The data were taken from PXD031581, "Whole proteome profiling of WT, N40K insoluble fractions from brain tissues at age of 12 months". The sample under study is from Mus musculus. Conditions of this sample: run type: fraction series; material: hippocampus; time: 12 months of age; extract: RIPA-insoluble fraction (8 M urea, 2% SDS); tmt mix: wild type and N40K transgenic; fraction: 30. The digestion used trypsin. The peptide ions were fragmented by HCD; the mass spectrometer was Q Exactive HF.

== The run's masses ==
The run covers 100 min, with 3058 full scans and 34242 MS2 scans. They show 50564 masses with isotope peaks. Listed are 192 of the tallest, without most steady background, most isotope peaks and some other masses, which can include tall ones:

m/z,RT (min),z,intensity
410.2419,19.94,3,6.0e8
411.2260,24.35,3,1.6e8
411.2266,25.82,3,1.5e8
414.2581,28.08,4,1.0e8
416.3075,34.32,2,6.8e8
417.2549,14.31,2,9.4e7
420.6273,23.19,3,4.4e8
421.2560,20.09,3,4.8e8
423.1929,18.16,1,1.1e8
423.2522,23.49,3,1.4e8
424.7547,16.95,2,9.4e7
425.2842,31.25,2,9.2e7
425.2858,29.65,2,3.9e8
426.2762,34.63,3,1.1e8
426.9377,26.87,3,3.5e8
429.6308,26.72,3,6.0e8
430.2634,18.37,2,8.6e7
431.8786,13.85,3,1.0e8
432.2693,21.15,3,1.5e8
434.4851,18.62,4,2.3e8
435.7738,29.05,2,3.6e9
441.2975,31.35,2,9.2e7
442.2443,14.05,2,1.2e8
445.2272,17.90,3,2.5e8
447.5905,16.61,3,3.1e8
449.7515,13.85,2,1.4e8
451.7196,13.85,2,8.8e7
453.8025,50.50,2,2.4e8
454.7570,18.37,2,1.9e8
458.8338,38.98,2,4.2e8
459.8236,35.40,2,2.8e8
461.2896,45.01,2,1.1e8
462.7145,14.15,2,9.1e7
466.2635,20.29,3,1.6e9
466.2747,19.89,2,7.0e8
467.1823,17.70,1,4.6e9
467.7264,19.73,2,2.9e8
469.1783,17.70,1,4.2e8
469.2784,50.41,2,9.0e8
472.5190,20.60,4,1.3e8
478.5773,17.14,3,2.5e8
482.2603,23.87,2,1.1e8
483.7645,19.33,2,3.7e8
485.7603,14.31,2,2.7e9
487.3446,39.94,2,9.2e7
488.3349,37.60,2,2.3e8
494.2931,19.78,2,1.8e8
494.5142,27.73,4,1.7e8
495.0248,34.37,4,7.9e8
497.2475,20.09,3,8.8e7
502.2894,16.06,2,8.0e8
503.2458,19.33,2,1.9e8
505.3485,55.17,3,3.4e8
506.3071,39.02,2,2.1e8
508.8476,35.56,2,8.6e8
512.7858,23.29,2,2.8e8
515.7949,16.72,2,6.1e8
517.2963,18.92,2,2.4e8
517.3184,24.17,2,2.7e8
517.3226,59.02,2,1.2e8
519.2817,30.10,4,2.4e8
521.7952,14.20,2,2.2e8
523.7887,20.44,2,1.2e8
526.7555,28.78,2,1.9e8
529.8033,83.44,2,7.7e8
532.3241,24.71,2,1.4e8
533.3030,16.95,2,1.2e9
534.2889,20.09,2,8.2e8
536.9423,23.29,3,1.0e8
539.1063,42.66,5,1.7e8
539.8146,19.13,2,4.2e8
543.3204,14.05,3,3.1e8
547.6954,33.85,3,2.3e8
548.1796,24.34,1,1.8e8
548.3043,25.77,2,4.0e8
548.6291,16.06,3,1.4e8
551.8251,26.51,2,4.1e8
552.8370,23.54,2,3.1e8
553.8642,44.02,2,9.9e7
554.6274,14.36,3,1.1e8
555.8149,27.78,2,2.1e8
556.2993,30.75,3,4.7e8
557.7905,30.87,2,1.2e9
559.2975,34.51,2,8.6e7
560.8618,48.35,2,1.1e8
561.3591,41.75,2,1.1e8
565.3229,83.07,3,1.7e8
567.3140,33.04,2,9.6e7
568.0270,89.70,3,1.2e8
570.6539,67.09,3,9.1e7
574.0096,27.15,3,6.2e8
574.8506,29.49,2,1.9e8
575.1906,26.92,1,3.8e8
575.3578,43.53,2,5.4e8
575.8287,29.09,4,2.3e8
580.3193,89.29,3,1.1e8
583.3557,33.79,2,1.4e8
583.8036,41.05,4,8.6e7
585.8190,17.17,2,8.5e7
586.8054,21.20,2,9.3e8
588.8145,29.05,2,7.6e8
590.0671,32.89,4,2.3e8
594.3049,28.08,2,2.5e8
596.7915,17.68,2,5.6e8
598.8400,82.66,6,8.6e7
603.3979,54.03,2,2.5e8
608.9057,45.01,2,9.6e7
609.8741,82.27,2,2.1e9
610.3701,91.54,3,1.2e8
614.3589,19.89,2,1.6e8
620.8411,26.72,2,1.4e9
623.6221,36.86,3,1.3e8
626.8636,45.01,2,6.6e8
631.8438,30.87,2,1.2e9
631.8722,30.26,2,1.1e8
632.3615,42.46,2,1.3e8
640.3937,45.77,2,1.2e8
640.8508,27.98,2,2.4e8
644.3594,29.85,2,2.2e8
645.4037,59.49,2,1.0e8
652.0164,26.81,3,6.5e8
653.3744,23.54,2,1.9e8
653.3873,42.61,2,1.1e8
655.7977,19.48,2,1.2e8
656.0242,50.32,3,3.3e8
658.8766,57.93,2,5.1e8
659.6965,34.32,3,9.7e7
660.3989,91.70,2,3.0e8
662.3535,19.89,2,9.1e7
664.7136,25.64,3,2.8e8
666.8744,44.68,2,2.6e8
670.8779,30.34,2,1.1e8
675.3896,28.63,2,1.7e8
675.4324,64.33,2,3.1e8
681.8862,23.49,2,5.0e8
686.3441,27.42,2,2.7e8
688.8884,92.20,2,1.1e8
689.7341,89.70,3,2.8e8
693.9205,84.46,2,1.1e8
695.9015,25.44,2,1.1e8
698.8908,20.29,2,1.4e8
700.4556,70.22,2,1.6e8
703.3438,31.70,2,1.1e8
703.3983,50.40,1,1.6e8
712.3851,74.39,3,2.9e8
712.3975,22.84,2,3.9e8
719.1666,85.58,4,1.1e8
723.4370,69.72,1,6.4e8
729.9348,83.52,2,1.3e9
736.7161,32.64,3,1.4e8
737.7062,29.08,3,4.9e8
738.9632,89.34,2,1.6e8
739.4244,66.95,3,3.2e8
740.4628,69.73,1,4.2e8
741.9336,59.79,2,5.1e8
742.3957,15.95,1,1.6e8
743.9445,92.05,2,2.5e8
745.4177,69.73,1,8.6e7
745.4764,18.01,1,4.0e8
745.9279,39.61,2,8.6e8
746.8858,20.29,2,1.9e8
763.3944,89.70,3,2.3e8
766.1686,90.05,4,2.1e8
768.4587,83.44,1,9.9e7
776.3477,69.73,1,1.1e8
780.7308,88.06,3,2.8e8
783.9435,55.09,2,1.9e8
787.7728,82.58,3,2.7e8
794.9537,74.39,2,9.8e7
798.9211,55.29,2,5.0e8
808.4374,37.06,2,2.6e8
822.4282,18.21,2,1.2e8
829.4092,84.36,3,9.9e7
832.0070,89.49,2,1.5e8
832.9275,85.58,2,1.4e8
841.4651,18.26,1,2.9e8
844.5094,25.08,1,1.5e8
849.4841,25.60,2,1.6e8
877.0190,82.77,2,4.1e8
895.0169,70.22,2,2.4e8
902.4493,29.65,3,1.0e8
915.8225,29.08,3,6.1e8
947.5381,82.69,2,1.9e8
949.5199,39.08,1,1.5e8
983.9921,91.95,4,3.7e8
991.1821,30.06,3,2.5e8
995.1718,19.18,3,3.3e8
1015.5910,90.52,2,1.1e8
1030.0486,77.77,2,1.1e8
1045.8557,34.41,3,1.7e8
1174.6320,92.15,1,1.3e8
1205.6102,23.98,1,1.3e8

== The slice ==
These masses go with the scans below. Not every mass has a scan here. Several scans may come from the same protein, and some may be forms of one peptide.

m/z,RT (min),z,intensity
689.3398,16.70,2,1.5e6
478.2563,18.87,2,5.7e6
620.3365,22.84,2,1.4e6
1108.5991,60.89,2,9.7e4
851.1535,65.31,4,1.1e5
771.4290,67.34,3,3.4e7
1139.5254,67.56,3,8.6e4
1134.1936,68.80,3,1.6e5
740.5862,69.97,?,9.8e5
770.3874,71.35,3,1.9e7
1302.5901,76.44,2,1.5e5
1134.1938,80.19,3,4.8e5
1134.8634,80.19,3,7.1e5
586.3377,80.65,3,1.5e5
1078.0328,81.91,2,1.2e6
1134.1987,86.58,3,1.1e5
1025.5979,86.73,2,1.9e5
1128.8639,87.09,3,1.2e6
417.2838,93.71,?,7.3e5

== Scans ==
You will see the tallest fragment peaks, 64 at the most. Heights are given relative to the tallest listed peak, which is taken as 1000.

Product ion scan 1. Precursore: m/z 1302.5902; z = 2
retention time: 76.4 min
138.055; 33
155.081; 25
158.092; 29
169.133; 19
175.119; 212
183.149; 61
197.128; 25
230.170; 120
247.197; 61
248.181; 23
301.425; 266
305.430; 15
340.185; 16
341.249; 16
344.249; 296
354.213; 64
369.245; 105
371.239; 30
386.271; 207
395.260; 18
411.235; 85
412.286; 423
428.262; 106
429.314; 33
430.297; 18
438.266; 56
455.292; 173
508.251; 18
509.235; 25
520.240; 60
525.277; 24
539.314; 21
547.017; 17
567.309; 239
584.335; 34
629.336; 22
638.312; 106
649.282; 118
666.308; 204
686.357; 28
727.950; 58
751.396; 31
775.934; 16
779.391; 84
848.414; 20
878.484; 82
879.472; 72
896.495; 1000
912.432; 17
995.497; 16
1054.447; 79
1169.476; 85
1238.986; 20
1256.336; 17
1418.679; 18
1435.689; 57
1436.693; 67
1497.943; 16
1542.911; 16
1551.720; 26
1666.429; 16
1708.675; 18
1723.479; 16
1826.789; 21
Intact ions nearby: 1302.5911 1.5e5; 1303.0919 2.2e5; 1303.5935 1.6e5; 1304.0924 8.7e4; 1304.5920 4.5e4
Top hit: [TMT6plex]-RC[Trioxidation]ELC[Carbamidomethyl]DDGYFGDPLGSNGPVR (confidence 0.90)
Protein: Laminin subunit gamma-1 (Lamc1, P02468)
Annotated peaks: 175.119 = y1 | 371.239 = y3 | 428.262 = y4 | 629.336 = y6 | 686.357 = y7 | 896.495 = y9 | 1435.689 = y14 | 386.271 = b1 | 666.308 = b3 | 779.391 = b4 | 1054.447 = b6 | 1169.476 = b7 | 1708.675 = b12 | 158.092 = y1-NH3 | 354.213 = y3-NH3 | 411.235 = y4-NH3 | 525.277 = y5-NH3 | 878.484 = y9-H2O | 879.472 = y9-NH3 | 1418.679 = y14-NH3 | 520.240 = b2-NH3 | 649.282 = b3-NH3 | 638.312 = a3 | 751.396 = a4 | 155.081 = internal-GP | 169.133 = internal-PV-CO | 197.128 = internal-PV | 230.170 = intact tag | 1436.693 = y14 iso1

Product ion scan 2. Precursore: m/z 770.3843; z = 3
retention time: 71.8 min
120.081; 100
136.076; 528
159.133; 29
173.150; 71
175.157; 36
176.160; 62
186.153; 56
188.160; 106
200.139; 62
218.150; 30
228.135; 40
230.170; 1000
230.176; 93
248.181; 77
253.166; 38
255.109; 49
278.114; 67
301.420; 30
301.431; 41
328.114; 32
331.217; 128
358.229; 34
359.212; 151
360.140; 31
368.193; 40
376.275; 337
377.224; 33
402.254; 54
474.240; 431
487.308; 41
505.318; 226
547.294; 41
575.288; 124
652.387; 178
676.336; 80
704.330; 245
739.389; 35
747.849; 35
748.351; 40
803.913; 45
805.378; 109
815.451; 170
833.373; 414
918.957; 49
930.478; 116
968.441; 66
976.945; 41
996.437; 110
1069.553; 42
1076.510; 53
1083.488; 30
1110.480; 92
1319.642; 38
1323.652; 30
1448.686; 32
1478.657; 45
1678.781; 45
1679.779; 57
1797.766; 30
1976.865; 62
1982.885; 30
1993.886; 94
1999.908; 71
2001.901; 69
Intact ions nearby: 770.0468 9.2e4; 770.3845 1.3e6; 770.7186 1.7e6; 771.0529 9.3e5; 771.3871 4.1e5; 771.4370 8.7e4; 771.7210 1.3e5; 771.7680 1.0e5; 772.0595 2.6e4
Top hit: [TMT6plex]-EDTEEYNLRDYFEK[TMT6plex] (confidence 0.99)
Protein: Heterogeneous nuclear ribonucleoprotein A3 (Hnrnpa3, Q8BG05)
Annotated peaks: 376.275 = y1 | 505.318 = y2 | 253.166 = y2++ | 652.387 = y3 | 815.451 = y4 | 930.478 = y5 | 359.212 = b1 | 474.240 = b2 | 575.288 = b3 | 704.330 = b4 | 833.373 = b5 | 996.437 = b6 | 1110.480 = b7 | 747.849 = b10++ | 487.308 = y2-H2O | 1069.553 = y6-NH3 | 331.217 = a1 | 547.294 = a3 | 676.336 = a4 | 805.378 = a5 | 968.441 = a6 | 200.139 = internal-NL-CO | 228.135 = internal-NL | 278.114 = internal-YN | 360.140 = internal-TEE | 120.081 = F immonium | 136.076 = Y immonium | 230.170 = intact tag | 748.351 = b10++ iso1

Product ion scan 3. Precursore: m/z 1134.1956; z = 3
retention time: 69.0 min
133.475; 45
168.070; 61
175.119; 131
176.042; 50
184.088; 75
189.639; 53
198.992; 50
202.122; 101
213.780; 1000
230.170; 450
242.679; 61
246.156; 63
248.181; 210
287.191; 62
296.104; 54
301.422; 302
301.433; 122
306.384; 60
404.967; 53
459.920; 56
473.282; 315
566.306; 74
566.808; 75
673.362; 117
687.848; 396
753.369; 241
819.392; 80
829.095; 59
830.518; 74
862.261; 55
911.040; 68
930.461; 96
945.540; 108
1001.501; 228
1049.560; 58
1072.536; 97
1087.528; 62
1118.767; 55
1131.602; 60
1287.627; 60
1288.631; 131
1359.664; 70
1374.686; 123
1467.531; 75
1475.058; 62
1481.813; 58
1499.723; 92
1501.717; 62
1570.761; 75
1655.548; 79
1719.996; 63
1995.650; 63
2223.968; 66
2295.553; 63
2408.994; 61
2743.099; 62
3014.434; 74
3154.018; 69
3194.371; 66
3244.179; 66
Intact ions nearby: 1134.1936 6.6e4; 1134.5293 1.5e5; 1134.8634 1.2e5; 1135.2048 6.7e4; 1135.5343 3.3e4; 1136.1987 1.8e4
Top hit: [TMT6plex]-K[TMT6plex]QDDADQDMMMAGM[Oxidation]ASQAAQEAELNAR (confidence 0.45) / [TMT6plex]-K[TMT6plex]QDDADQDMMM[Oxidation]AGMASQAAQEAELNAR (confidence 0.30) / [TMT6plex]-K[TMT6plex]QDDADQDMM[Oxidation]MAGMASQAAQEAELNAR (confidence 0.25)
The peaks do not settle the modification site.
Protein: Laminin subunit gamma-1 (Lamc1, P02468)
Annotated peaks for the first candidate: 175.119 = y1 | 246.156 = y2 | 473.282 = y4 | 673.362 = y6 | 930.461 = y8 | 1001.501 = y9 | 1072.536 = y10 | 1287.627 = y12 | 830.518 = b3 | 945.540 = b4 | 1131.602 = b6 | 566.306 = b6++ | 1374.686 = b8 | 687.848 = b8++ | 753.369 = b9++ | 230.170 = intact tag | 566.808 = b6++ iso1

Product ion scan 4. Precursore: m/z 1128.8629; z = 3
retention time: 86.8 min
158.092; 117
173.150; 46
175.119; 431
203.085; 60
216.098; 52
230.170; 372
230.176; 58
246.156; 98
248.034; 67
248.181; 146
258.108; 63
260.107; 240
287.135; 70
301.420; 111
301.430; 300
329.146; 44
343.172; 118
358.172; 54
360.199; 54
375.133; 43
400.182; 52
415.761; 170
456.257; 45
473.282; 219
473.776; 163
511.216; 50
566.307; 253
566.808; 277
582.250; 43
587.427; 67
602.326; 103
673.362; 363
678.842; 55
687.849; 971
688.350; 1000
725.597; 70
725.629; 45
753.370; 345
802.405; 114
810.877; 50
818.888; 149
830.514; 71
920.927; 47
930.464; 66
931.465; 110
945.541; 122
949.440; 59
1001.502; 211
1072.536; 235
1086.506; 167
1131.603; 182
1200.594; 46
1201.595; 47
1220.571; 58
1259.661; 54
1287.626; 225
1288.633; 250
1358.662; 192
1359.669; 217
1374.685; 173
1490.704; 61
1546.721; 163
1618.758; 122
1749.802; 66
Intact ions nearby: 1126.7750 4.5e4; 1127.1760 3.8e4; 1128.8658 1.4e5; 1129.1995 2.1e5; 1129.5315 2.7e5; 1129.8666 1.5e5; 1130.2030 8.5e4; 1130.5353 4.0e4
Top hit: [TMT6plex]-K[TMT6plex]QDDADQDMMMAGMASQAAQEAELNAR (confidence 0.99)
Protein: Laminin subunit gamma-1 (Lamc1, P02468)
Annotated peaks: 175.119 = y1 | 246.156 = y2 | 360.199 = y3 | 473.282 = y4 | 602.326 = y5 | 673.362 = y6 | 802.405 = y7 | 930.464 = y8 | 1001.502 = y9 | 1072.536 = y10 | 1200.594 = y11 | 1287.626 = y12 | 1358.662 = y13 | 1546.721 = y15 | 587.427 = b1 | 830.514 = b3 | 415.761 = b3++ | 945.541 = b4 | 1131.603 = b6 | 566.307 = b6++ | 1259.661 = b7 | 1374.685 = b8 | 687.849 = b8++ | 753.370 = b9++ | 818.888 = b10++ | 158.092 = y1-NH3 | 343.172 = y3-NH3 | 456.257 = y4-NH3 | 678.842 = b8-H2O++ | 1618.758 = b10-H2O | 1749.802 = b11-H2O | 203.085 = internal-MA | 216.098 = internal-SQ | 258.108 = internal-QE | 260.107 = internal-MAG | 287.135 = internal-ASQ | 329.146 = internal-AQE | 358.172 = internal-ASQA | 375.133 = internal-QDM | 400.182 = internal-AAQE | 230.170 = intact tag | 566.808 = b6++ iso1 | 688.350 = b8++ iso1 | 1201.595 = y11 iso1 | 1288.633 = y12 iso1 | 1359.669 = y13 iso1

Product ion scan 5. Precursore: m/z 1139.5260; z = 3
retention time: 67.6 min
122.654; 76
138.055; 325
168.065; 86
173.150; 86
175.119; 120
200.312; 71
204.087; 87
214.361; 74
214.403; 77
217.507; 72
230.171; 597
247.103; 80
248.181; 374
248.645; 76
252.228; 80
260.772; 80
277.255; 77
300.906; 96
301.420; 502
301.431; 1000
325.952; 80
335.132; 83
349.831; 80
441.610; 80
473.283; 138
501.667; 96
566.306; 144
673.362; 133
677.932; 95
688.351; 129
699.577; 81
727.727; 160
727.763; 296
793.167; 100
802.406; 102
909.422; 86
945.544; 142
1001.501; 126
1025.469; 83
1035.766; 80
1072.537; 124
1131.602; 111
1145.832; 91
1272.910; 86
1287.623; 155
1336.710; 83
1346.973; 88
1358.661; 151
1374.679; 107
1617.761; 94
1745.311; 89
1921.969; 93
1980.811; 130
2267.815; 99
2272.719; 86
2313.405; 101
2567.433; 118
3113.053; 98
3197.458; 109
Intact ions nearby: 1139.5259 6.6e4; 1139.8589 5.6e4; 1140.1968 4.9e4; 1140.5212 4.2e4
Top hit: [TMT6plex]-K[TMT6plex]QDDADQDM[Oxidation]M[Oxidation]MAGMASQAAQEAELNAR (confidence 0.30) / [TMT6plex]-K[TMT6plex]QDDADQDM[Oxidation]MM[Oxidation]AGMASQAAQEAELNAR (confidence 0.30) / [TMT6plex]-K[TMT6plex]QDDADQDMM[Oxidation]M[Oxidation]AGMASQAAQEAELNAR (confidence 0.25)
The peaks do not settle the modification site.
Protein: Laminin subunit gamma-1 (Lamc1, P02468)
Annotated peaks for the first candidate: 175.119 = y1 | 473.283 = y4 | 673.362 = y6 | 802.406 = y7 | 1001.501 = y9 | 1072.537 = y10 | 1287.623 = y12 | 1358.661 = y13 | 1617.761 = y16 | 945.544 = b4 | 1131.602 = b6 | 566.306 = b6++ | 1374.679 = b8 | 230.171 = intact tag

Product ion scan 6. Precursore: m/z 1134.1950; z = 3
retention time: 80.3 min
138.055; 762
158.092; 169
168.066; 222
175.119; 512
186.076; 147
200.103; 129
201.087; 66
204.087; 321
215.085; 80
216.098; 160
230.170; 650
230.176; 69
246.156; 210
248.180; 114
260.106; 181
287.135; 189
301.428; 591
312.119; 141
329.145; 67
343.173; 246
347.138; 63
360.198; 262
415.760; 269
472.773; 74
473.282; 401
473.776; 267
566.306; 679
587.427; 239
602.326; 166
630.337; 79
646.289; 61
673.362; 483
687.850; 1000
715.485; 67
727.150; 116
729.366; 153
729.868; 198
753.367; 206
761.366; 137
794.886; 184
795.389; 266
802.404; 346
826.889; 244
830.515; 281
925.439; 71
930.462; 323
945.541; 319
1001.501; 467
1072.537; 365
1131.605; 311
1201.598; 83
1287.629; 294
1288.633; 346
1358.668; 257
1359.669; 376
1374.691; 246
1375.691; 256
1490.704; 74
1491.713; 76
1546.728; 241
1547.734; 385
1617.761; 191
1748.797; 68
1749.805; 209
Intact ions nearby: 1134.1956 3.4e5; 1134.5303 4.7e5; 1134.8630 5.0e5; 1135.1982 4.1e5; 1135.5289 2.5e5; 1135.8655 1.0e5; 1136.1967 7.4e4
Compared with scan 4, this peptide measures about 16.00 Da heavier. Recurring here: scan 4's y6, y7, y8, y9, y10, y12, y13 and y15. Moved by the same mass, divided by the ion's charge: scan 4's b9++ to 761.366, b10++ to 826.889.
Top hit: [TMT6plex]-K[TMT6plex]QDDADQDM[Oxidation]MMAGMASQAAQEAELNAR (confidence 0.55) / [TMT6plex]-K[TMT6plex]QDDADQDMM[Oxidation]MAGMASQAAQEAELNAR (confidence 0.45)
The peaks do not settle the modification site.
Protein: Laminin subunit gamma-1 (Lamc1, P02468)
Annotated peaks for the first candidate: 175.119 = y1 | 246.156 = y2 | 360.198 = y3 | 473.282 = y4 | 602.326 = y5 | 673.362 = y6 | 802.404 = y7 | 930.462 = y8 | 1001.501 = y9 | 1072.537 = y10 | 1287.629 = y12 | 1358.668 = y13 | 1546.728 = y15 | 1617.761 = y16 | 1748.797 = y17 | 587.427 = b1 | 715.485 = b2 | 830.515 = b3 | 415.760 = b3++ | 945.541 = b4 | 1131.605 = b6 | 566.306 = b6++ | 630.337 = b7++ | 1374.691 = b8 | 687.850 = b8++ | 761.366 = b9++ | 826.889 = b10++ | 158.092 = y1-NH3 | 343.173 = y3-NH3 | 200.103 = internal-QA | 201.087 = internal-EA | 216.098 = internal-SQ | 260.106 = internal-MAG | 287.135 = internal-ASQ | 329.145 = internal-AQE | 347.138 = internal-GMAS | 230.170 = intact tag | 1288.633 = y12 iso1 | 1359.669 = y13 iso1 | 1375.691 = b8 iso1 | 1547.734 = y15 iso1

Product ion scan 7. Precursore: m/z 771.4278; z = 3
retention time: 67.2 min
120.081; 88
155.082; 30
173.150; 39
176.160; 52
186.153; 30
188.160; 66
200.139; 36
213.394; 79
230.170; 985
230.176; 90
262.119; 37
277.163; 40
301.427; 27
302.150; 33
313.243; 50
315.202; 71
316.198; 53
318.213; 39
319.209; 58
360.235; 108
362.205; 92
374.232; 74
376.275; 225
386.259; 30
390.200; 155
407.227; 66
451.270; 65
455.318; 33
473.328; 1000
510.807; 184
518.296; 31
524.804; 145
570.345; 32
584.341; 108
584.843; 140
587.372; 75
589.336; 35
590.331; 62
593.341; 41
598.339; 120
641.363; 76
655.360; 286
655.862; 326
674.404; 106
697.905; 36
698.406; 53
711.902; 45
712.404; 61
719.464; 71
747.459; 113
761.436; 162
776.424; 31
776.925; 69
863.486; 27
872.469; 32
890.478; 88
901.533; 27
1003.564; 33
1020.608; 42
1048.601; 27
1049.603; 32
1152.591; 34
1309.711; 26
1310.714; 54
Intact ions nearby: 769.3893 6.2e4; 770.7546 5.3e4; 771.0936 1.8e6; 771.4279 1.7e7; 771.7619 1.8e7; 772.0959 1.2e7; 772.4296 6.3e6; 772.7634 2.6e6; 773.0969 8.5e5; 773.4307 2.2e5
Top hit: [TMT6plex]-C[Carbamidomethyl]K[TMT6plex]PGFFNLESSNPK[TMT6plex] (confidence 0.99)
Protein: Laminin subunit gamma-1 (Lamc1, P02468)
Annotated peaks: 376.275 = y1 | 473.328 = y2 | 587.372 = y3 | 674.404 = y4 | 761.436 = y5 | 890.478 = y6 | 1003.564 = y7 | 390.200 = b1 | 747.459 = b2 | 374.232 = b2++ | 901.533 = b4 | 451.270 = b4++ | 1048.601 = b5 | 524.804 = b5++ | 598.339 = b6++ | 1309.711 = b7 | 655.360 = b7++ | 711.902 = b8++ | 776.424 = b9++ | 455.318 = y2-H2O | 570.345 = y3-NH3 | 872.469 = y6-H2O | 589.336 = b6-H2O++ | 362.205 = a1 | 719.464 = a2 | 1020.608 = a5 | 155.082 = internal-PG | 262.119 = internal-FN | 302.150 = internal-PGF | 120.081 = F immonium | 230.170 = intact tag | 655.862 = b7++ iso1 | 712.404 = b8++ iso1 | 1049.603 = b5 iso1

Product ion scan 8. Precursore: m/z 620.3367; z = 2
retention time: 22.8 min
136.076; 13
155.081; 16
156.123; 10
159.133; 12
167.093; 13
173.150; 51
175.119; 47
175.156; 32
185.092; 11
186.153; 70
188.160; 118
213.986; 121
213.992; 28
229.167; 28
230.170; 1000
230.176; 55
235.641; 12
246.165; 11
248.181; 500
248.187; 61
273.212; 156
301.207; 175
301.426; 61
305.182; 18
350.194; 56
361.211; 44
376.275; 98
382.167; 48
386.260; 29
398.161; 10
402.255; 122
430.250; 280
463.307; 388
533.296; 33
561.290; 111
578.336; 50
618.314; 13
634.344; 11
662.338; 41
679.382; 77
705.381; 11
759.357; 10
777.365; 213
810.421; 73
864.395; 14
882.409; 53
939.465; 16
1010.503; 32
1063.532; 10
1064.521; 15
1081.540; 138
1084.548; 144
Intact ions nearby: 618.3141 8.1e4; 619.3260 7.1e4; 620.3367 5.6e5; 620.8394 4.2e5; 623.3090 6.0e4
Top hit: [TMT6plex]-AEMTDSK[TMT6plex] (confidence 0.99)
Protein: Isoform 3 of Nonsense-mediated mRNA decay factor SMG7 (Smg7, Q5RJH6-3) (or a close relative)
Annotated peaks: 376.275 = y1 | 463.307 = y2 | 578.336 = y3 | 679.382 = y4 | 810.421 = y5 | 939.465 = y6 | 301.207 = b1 | 430.250 = b2 | 561.290 = b3 | 662.338 = b4 | 777.365 = b5 | 864.395 = b6 | 759.357 = b5-H2O | 273.212 = a1 | 402.255 = a2 | 533.296 = a3 | 634.344 = a4 | 230.170 = intact tag

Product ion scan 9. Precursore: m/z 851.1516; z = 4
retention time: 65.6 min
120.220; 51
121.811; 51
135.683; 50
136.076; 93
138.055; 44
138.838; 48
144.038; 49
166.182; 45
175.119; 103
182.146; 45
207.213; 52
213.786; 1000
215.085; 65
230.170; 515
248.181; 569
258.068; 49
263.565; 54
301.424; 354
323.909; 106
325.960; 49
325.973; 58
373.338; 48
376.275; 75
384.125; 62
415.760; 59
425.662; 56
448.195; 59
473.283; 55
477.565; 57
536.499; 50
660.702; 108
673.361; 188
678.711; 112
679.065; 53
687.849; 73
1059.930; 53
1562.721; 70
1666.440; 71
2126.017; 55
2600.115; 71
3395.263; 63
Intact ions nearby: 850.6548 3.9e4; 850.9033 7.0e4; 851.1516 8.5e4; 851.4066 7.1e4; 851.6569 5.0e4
Top hit: [TMT6plex]-K[TMT6plex]QDDADQDMMMAGM[Oxidation]ASQAAQEAELNAR as its M+1 isotope (confidence 0.45)
Protein: Laminin subunit gamma-1 (Lamc1, P02468), if the peptide is right
Annotated peaks: 175.119 = y1 | 473.283 = y4 | 673.361 = y6 | 1562.721 = y15 | 415.760 = b3++ | 687.849 = b8++ | 230.170 = intact tag

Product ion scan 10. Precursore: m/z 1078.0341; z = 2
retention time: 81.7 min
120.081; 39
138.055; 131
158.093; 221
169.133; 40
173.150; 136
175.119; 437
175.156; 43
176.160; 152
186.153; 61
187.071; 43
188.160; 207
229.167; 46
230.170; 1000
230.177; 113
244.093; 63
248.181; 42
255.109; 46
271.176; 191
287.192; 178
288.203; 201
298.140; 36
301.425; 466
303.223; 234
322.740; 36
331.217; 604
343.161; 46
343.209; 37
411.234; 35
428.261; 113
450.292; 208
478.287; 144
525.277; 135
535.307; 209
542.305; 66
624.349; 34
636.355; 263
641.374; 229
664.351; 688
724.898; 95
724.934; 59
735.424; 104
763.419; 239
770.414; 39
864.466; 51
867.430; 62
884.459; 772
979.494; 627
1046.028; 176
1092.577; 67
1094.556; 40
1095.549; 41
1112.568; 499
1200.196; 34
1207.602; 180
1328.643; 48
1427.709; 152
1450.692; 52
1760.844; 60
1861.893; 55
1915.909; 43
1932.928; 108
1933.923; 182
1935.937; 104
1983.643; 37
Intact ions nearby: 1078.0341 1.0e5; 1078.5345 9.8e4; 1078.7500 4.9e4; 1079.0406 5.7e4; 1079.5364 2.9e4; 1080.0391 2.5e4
Top hit: [TMT6plex]-TFGEVTDLDNEVNGM[Oxidation]LR (confidence 0.99)
Protein: Laminin subunit gamma-1 (Lamc1, P02468)
Annotated peaks: 175.119 = y1 | 288.203 = y2 | 331.217 = b1 | 478.287 = b2 | 535.307 = b3 | 664.351 = b4 | 763.419 = b5 | 864.466 = b6 | 979.494 = b7 | 1092.577 = b8 | 1207.602 = b9 | 1450.692 = b11 | 158.093 = y1-NH3 | 271.176 = y2-NH3 | 428.261 = y4-CH4SO | 542.305 = y5-CH4SO | 641.374 = y6-CH4SO | 770.414 = y7-CH4SO | 884.459 = y8-CH4SO | 1112.568 = y10-CH4SO | 1328.643 = y12-CH4SO | 1427.709 = y13-CH4SO | 1760.844 = y16-CH4SO | 303.223 = a1 | 450.292 = a2 | 636.355 = a4 | 735.424 = a5 | 1046.028 = precursor-CH4SO++ | 187.071 = internal-GE | 244.093 = internal-NE | 343.161 = internal-LDN | 120.081 = F immonium | 230.170 = intact tag

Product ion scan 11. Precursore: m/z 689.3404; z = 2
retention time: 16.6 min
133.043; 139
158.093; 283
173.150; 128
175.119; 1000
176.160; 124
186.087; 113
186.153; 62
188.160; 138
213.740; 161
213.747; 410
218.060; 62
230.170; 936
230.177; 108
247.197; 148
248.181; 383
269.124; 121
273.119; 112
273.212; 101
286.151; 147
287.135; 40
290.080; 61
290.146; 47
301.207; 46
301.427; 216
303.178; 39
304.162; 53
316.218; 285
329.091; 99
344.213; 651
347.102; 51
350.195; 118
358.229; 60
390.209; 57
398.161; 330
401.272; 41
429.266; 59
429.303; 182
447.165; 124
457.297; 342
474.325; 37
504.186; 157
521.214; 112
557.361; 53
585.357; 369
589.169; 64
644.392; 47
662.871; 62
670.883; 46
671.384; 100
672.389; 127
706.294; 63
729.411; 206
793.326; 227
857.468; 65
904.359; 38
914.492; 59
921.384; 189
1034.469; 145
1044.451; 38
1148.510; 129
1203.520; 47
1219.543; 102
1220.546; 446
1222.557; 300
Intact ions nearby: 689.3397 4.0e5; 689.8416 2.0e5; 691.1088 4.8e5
Top hit: [TMT6plex]-NLQSGQGC[Carbamidomethyl]ER (confidence 0.99)
Protein: Laminin subunit gamma-1 (Lamc1, P02468)
Annotated peaks: 175.119 = y1 | 304.162 = y2 | 521.214 = y4 | 706.294 = y6 | 793.326 = y7 | 921.384 = y8 | 1034.469 = y9 | 344.213 = b1 | 457.297 = b2 | 585.357 = b3 | 672.389 = b4 | 729.411 = b5 | 857.468 = b6 | 914.492 = b7 | 158.093 = y1-NH3 | 286.151 = y2-H2O | 287.135 = y2-NH3 | 447.165 = y3-NH3 | 504.186 = y4-NH3 | 904.359 = y8-NH3 | 316.218 = a1 | 429.303 = a2 | 557.361 = a3 | 644.392 = a4 | 186.087 = internal-GQ | 218.060 = internal-GC[Carbamidomethyl] | 273.119 = internal-QSG | 290.080 = internal-C[Carbamidomethyl]E | 329.091 = internal-GC[Carbamidomethyl]E-H2O | 347.102 = internal-GC[Carbamidomethyl]E | 133.043 = C(cam) immonium | 230.170 = intact tag

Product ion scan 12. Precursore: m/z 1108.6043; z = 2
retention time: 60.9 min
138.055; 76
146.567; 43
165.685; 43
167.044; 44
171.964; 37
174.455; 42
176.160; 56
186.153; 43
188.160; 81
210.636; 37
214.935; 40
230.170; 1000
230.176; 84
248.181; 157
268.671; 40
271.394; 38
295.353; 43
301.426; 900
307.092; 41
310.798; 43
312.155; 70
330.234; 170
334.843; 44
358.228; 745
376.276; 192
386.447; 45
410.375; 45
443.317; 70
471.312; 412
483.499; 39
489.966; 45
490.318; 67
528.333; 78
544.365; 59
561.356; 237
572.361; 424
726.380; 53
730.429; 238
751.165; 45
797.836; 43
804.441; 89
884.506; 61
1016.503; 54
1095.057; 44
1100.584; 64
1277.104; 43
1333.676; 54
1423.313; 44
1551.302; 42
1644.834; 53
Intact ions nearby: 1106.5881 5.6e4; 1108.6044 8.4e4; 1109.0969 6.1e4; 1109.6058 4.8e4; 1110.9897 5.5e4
Top hit: [TMT6plex]-QLTPVDSEALENEANK[TMT6plex] (confidence 0.90)
Protein: Laminin subunit gamma-1 (Lamc1, P02468)
Annotated peaks: 376.276 = y1 | 490.318 = y2 | 561.356 = y3 | 804.441 = y5 | 1333.676 = y10 | 1644.834 = y13 | 358.228 = b1 | 471.312 = b2 | 572.361 = b3 | 1100.584 = y8-NH3 | 330.234 = a1 | 443.317 = a2 | 544.365 = a3 | 312.155 = internal-PVD | 230.170 = intact tag

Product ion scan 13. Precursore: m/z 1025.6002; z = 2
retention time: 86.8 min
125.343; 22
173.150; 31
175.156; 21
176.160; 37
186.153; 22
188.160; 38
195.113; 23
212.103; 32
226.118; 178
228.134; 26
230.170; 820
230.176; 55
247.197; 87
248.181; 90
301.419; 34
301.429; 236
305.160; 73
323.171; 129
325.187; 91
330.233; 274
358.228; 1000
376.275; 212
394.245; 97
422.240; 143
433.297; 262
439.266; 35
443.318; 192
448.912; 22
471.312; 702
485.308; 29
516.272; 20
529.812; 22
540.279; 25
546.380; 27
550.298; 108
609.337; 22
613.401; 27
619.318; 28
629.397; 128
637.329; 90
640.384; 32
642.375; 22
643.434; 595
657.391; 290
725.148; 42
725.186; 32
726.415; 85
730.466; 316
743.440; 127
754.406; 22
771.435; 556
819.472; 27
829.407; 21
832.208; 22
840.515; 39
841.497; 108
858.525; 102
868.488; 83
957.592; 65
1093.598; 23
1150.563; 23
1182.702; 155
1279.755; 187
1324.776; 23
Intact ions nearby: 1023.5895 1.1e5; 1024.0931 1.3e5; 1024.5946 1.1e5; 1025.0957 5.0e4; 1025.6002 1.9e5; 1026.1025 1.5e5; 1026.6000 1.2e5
Top hit: [TMT6plex]-QLWNPPQVQSPLGK[TMT6plex] (confidence 0.99)
Protein: Isoform 3 of Nonsense-mediated mRNA decay factor SMG7 (Smg7, Q5RJH6-3) (or a close relative)
Annotated peaks: 376.275 = y1 | 433.297 = y2 | 546.380 = y3 | 643.434 = y4 | 730.466 = y5 | 858.525 = y6 | 957.592 = y7 | 1182.702 = y9 | 1279.755 = y10 | 640.384 = y10++ | 358.228 = b1 | 471.312 = b2 | 657.391 = b3 | 771.435 = b4 | 868.488 = b5 | 1093.598 = b7 | 840.515 = y6-H2O | 841.497 = y6-NH3 | 754.406 = b4-NH3 | 330.233 = a1 | 443.318 = a2 | 629.397 = a3 | 743.440 = a4 | 195.113 = internal-PP | 212.103 = internal-NP | 226.118 = internal-PQ | 228.134 = internal-QV | 323.171 = internal-PPQ | 325.187 = internal-PQV | 422.240 = internal-PPQV | 540.279 = internal-PQVQS | 550.298 = internal-PPQVQ | 637.329 = internal-PPQVQS | 230.170 = intact tag

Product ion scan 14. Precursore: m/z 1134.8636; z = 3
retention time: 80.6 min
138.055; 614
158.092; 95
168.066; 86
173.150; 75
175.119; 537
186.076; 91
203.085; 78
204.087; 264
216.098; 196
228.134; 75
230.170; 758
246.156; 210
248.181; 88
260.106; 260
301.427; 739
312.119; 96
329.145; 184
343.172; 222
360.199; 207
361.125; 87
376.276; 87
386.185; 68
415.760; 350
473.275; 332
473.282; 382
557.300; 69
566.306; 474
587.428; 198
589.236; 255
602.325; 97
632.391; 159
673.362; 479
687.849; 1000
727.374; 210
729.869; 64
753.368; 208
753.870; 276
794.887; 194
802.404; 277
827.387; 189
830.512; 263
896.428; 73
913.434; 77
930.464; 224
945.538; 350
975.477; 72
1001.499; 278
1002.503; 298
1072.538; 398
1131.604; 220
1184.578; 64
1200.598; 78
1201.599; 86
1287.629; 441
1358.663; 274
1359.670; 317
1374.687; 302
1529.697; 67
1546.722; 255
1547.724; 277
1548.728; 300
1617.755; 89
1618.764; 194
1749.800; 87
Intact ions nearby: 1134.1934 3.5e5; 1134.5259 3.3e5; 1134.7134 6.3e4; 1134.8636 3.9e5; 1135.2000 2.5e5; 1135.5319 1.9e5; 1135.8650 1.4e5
Top hit: [TMT6plex]-K[TMT6plex]QDDADQDMM[Oxidation]MAGMASQAAQEAELNAR as its M+2 isotope (confidence 0.50) / [TMT6plex]-K[TMT6plex]QDDADQDMMM[Oxidation]AGMASQAAQEAELNAR as its M+2 isotope (confidence 0.45)
The peaks do not settle the modification site.
Protein: Laminin subunit gamma-1 (Lamc1, P02468)
Annotated peaks for the first candidate: 175.119 = y1 | 246.156 = y2 | 360.199 = y3 | 473.282 = y4 | 602.325 = y5 | 673.362 = y6 | 802.404 = y7 | 930.464 = y8 | 1001.499 = y9 | 1072.538 = y10 | 1200.598 = y11 | 1287.629 = y12 | 1358.663 = y13 | 1546.722 = y15 | 1617.755 = y16 | 587.428 = b1 | 830.512 = b3 | 415.760 = b3++ | 945.538 = b4 | 473.275 = b4++ | 1131.604 = b6 | 566.306 = b6++ | 1374.687 = b8 | 687.849 = b8++ | 753.368 = b9++ | 158.092 = y1-NH3 | 343.172 = y3-NH3 | 913.434 = y8-NH3 | 1529.697 = y15-NH3 | 557.300 = b6-H2O++ | 203.085 = internal-MA | 216.098 = internal-SQ | 228.134 = internal-LN | 260.106 = internal-MAG | 329.145 = internal-AQE | 230.170 = intact tag | 753.870 = b9++ iso1 | 1002.503 = y9 iso1 | 1201.599 = y11 iso1 | 1359.670 = y13 iso1 | 1547.724 = y15 iso1 | 1548.728 = y15 iso2 | 1618.764 = y16 iso1

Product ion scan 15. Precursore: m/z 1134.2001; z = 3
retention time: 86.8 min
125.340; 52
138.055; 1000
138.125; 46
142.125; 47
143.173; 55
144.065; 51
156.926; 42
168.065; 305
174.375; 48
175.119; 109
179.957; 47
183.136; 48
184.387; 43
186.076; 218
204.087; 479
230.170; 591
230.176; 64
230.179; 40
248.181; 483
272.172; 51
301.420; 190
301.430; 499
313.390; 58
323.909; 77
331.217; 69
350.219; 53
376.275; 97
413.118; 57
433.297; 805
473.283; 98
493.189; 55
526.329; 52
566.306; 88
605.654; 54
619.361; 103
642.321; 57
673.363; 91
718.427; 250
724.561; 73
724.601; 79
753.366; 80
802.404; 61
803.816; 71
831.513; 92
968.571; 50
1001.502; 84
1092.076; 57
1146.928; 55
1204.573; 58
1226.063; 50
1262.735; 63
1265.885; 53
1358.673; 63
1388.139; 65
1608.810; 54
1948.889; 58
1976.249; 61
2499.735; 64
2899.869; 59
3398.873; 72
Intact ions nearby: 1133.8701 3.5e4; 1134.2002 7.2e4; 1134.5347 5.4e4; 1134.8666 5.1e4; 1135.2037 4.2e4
Top hit: [TMT6plex]-K[TMT6plex]QDDADQDMM[Oxidation]MAGMASQAAQEAELNAR (confidence 0.45) / [TMT6plex]-K[TMT6plex]QDDADQDMMM[Oxidation]AGMASQAAQEAELNAR (confidence 0.35)
The peaks do not settle the modification site.
Protein: Laminin subunit gamma-1 (Lamc1, P02468), if the peptide is right
Annotated peaks for the first candidate: 175.119 = y1 | 473.283 = y4 | 673.363 = y6 | 802.404 = y7 | 1001.502 = y9 | 1358.673 = y13 | 566.306 = b6++ | 753.366 = b9++ | 230.170 = intact tag

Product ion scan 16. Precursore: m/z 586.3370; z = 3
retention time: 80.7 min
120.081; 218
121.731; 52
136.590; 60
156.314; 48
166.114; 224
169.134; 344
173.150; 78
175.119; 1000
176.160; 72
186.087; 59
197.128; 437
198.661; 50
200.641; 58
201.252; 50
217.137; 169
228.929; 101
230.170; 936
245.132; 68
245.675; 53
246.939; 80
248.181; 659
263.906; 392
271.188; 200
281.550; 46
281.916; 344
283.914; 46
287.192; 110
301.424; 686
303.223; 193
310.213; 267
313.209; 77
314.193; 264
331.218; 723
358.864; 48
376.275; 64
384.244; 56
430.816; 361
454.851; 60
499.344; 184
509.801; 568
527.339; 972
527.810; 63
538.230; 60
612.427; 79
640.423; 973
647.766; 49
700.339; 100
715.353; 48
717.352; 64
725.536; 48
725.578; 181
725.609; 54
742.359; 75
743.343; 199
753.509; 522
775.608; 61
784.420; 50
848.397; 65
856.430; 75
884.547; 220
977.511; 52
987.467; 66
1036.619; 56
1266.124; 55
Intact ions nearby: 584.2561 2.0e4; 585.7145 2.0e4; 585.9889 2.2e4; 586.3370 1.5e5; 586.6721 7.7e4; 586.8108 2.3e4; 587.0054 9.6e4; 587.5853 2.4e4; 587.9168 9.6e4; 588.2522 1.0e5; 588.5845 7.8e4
Top hit: [TMT6plex]-TPVLLMLGQEDRR (confidence 0.99)
Protein: Acylamino-acid-releasing enzyme (Apeh, Q8R146)
Annotated peaks: 175.119 = y1 | 166.114 = y2++ | 331.218 = b1 | 527.339 = b3 | 640.423 = b4 | 753.509 = b5 | 884.547 = b6 | 313.209 = y2-H2O | 314.193 = y2-NH3 | 742.359 = y6-H2O | 743.343 = y6-NH3 | 856.430 = y7-NH3 | 987.467 = y8-NH3 | 303.223 = a1 | 499.344 = a3 | 612.427 = a4 | 169.134 = internal-PV-CO | 186.087 = internal-GQ | 197.128 = internal-PV | 217.137 = internal-LM-CO | 245.132 = internal-LM | 310.213 = internal-PVL | 230.170 = intact tag

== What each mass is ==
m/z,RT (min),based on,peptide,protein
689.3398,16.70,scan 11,[TMT6plex]-NLQSGQGC[Carbamidomethyl]ER,Lamc1
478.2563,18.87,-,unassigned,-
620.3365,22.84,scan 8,[TMT6plex]-AEMTDSK[TMT6plex],Smg7 (or a close relative)
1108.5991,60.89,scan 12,[TMT6plex]-QLTPVDSEALENEANK[TMT6plex],Lamc1
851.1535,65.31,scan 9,[TMT6plex]-K[TMT6plex]QDDADQDMMMAGM[Oxidation]ASQAAQEAELNAR as its M+1 isotope (only a guess),"Lamc1, if the peptide is right"
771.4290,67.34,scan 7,[TMT6plex]-C[Carbamidomethyl]K[TMT6plex]PGFFNLESSNPK[TMT6plex],Lamc1
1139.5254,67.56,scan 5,[TMT6plex]-K[TMT6plex]QDDADQDM[Oxidation]M[Oxidation]MAGMASQAAQEAELNAR (site uncertain),Lamc1
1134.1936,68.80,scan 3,[TMT6plex]-K[TMT6plex]QDDADQDMMMAGM[Oxidation]ASQAAQEAELNAR (site uncertain),Lamc1
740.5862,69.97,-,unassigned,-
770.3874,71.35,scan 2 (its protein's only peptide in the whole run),[TMT6plex]-EDTEEYNLRDYFEK[TMT6plex],Hnrnpa3 (rests on one peptide)
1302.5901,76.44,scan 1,[TMT6plex]-RC[Trioxidation]ELC[Carbamidomethyl]DDGYFGDPLGSNGPVR,Lamc1
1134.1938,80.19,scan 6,[TMT6plex]-K[TMT6plex]QDDADQDM[Oxidation]MMAGMASQAAQEAELNAR (site uncertain),Lamc1
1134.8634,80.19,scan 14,[TMT6plex]-K[TMT6plex]QDDADQDMM[Oxidation]MAGMASQAAQEAELNAR as its M+2 isotope (site uncertain),Lamc1
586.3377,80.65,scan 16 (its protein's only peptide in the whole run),[TMT6plex]-TPVLLMLGQEDRR,Apeh (rests on one peptide)
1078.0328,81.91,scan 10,[TMT6plex]-TFGEVTDLDNEVNGM[Oxidation]LR,Lamc1
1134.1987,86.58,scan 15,[TMT6plex]-K[TMT6plex]QDDADQDMM[Oxidation]MAGMASQAAQEAELNAR (only a guess),"Lamc1, if the peptide is right"
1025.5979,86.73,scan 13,[TMT6plex]-QLWNPPQVQSPLGK[TMT6plex],Smg7 (or a close relative)
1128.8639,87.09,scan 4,[TMT6plex]-K[TMT6plex]QDDADQDMMMAGMASQAAQEAELNAR,Lamc1
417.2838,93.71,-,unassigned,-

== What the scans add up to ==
- Scans 1, 3, 4, 5, 6, 7, 10, 11, 12 and 14: 6 peptides of Laminin subunit gamma-1 (Lamc1, P02468). These scans cover residues 475-488, 801-821, 923-932, 1271-1286, 1448-1464 and 1476-1502 of its 1607 residues. Scans 9 and 15 may belong here too.
- Scans 8 and 13: 2 peptides of Isoform 3 of Nonsense-mediated mRNA decay factor SMG7 (Smg7, Q5RJH6-3). These scans cover residues 17-23 and 796-809 of its 1134 residues. Each could also come from a close relative.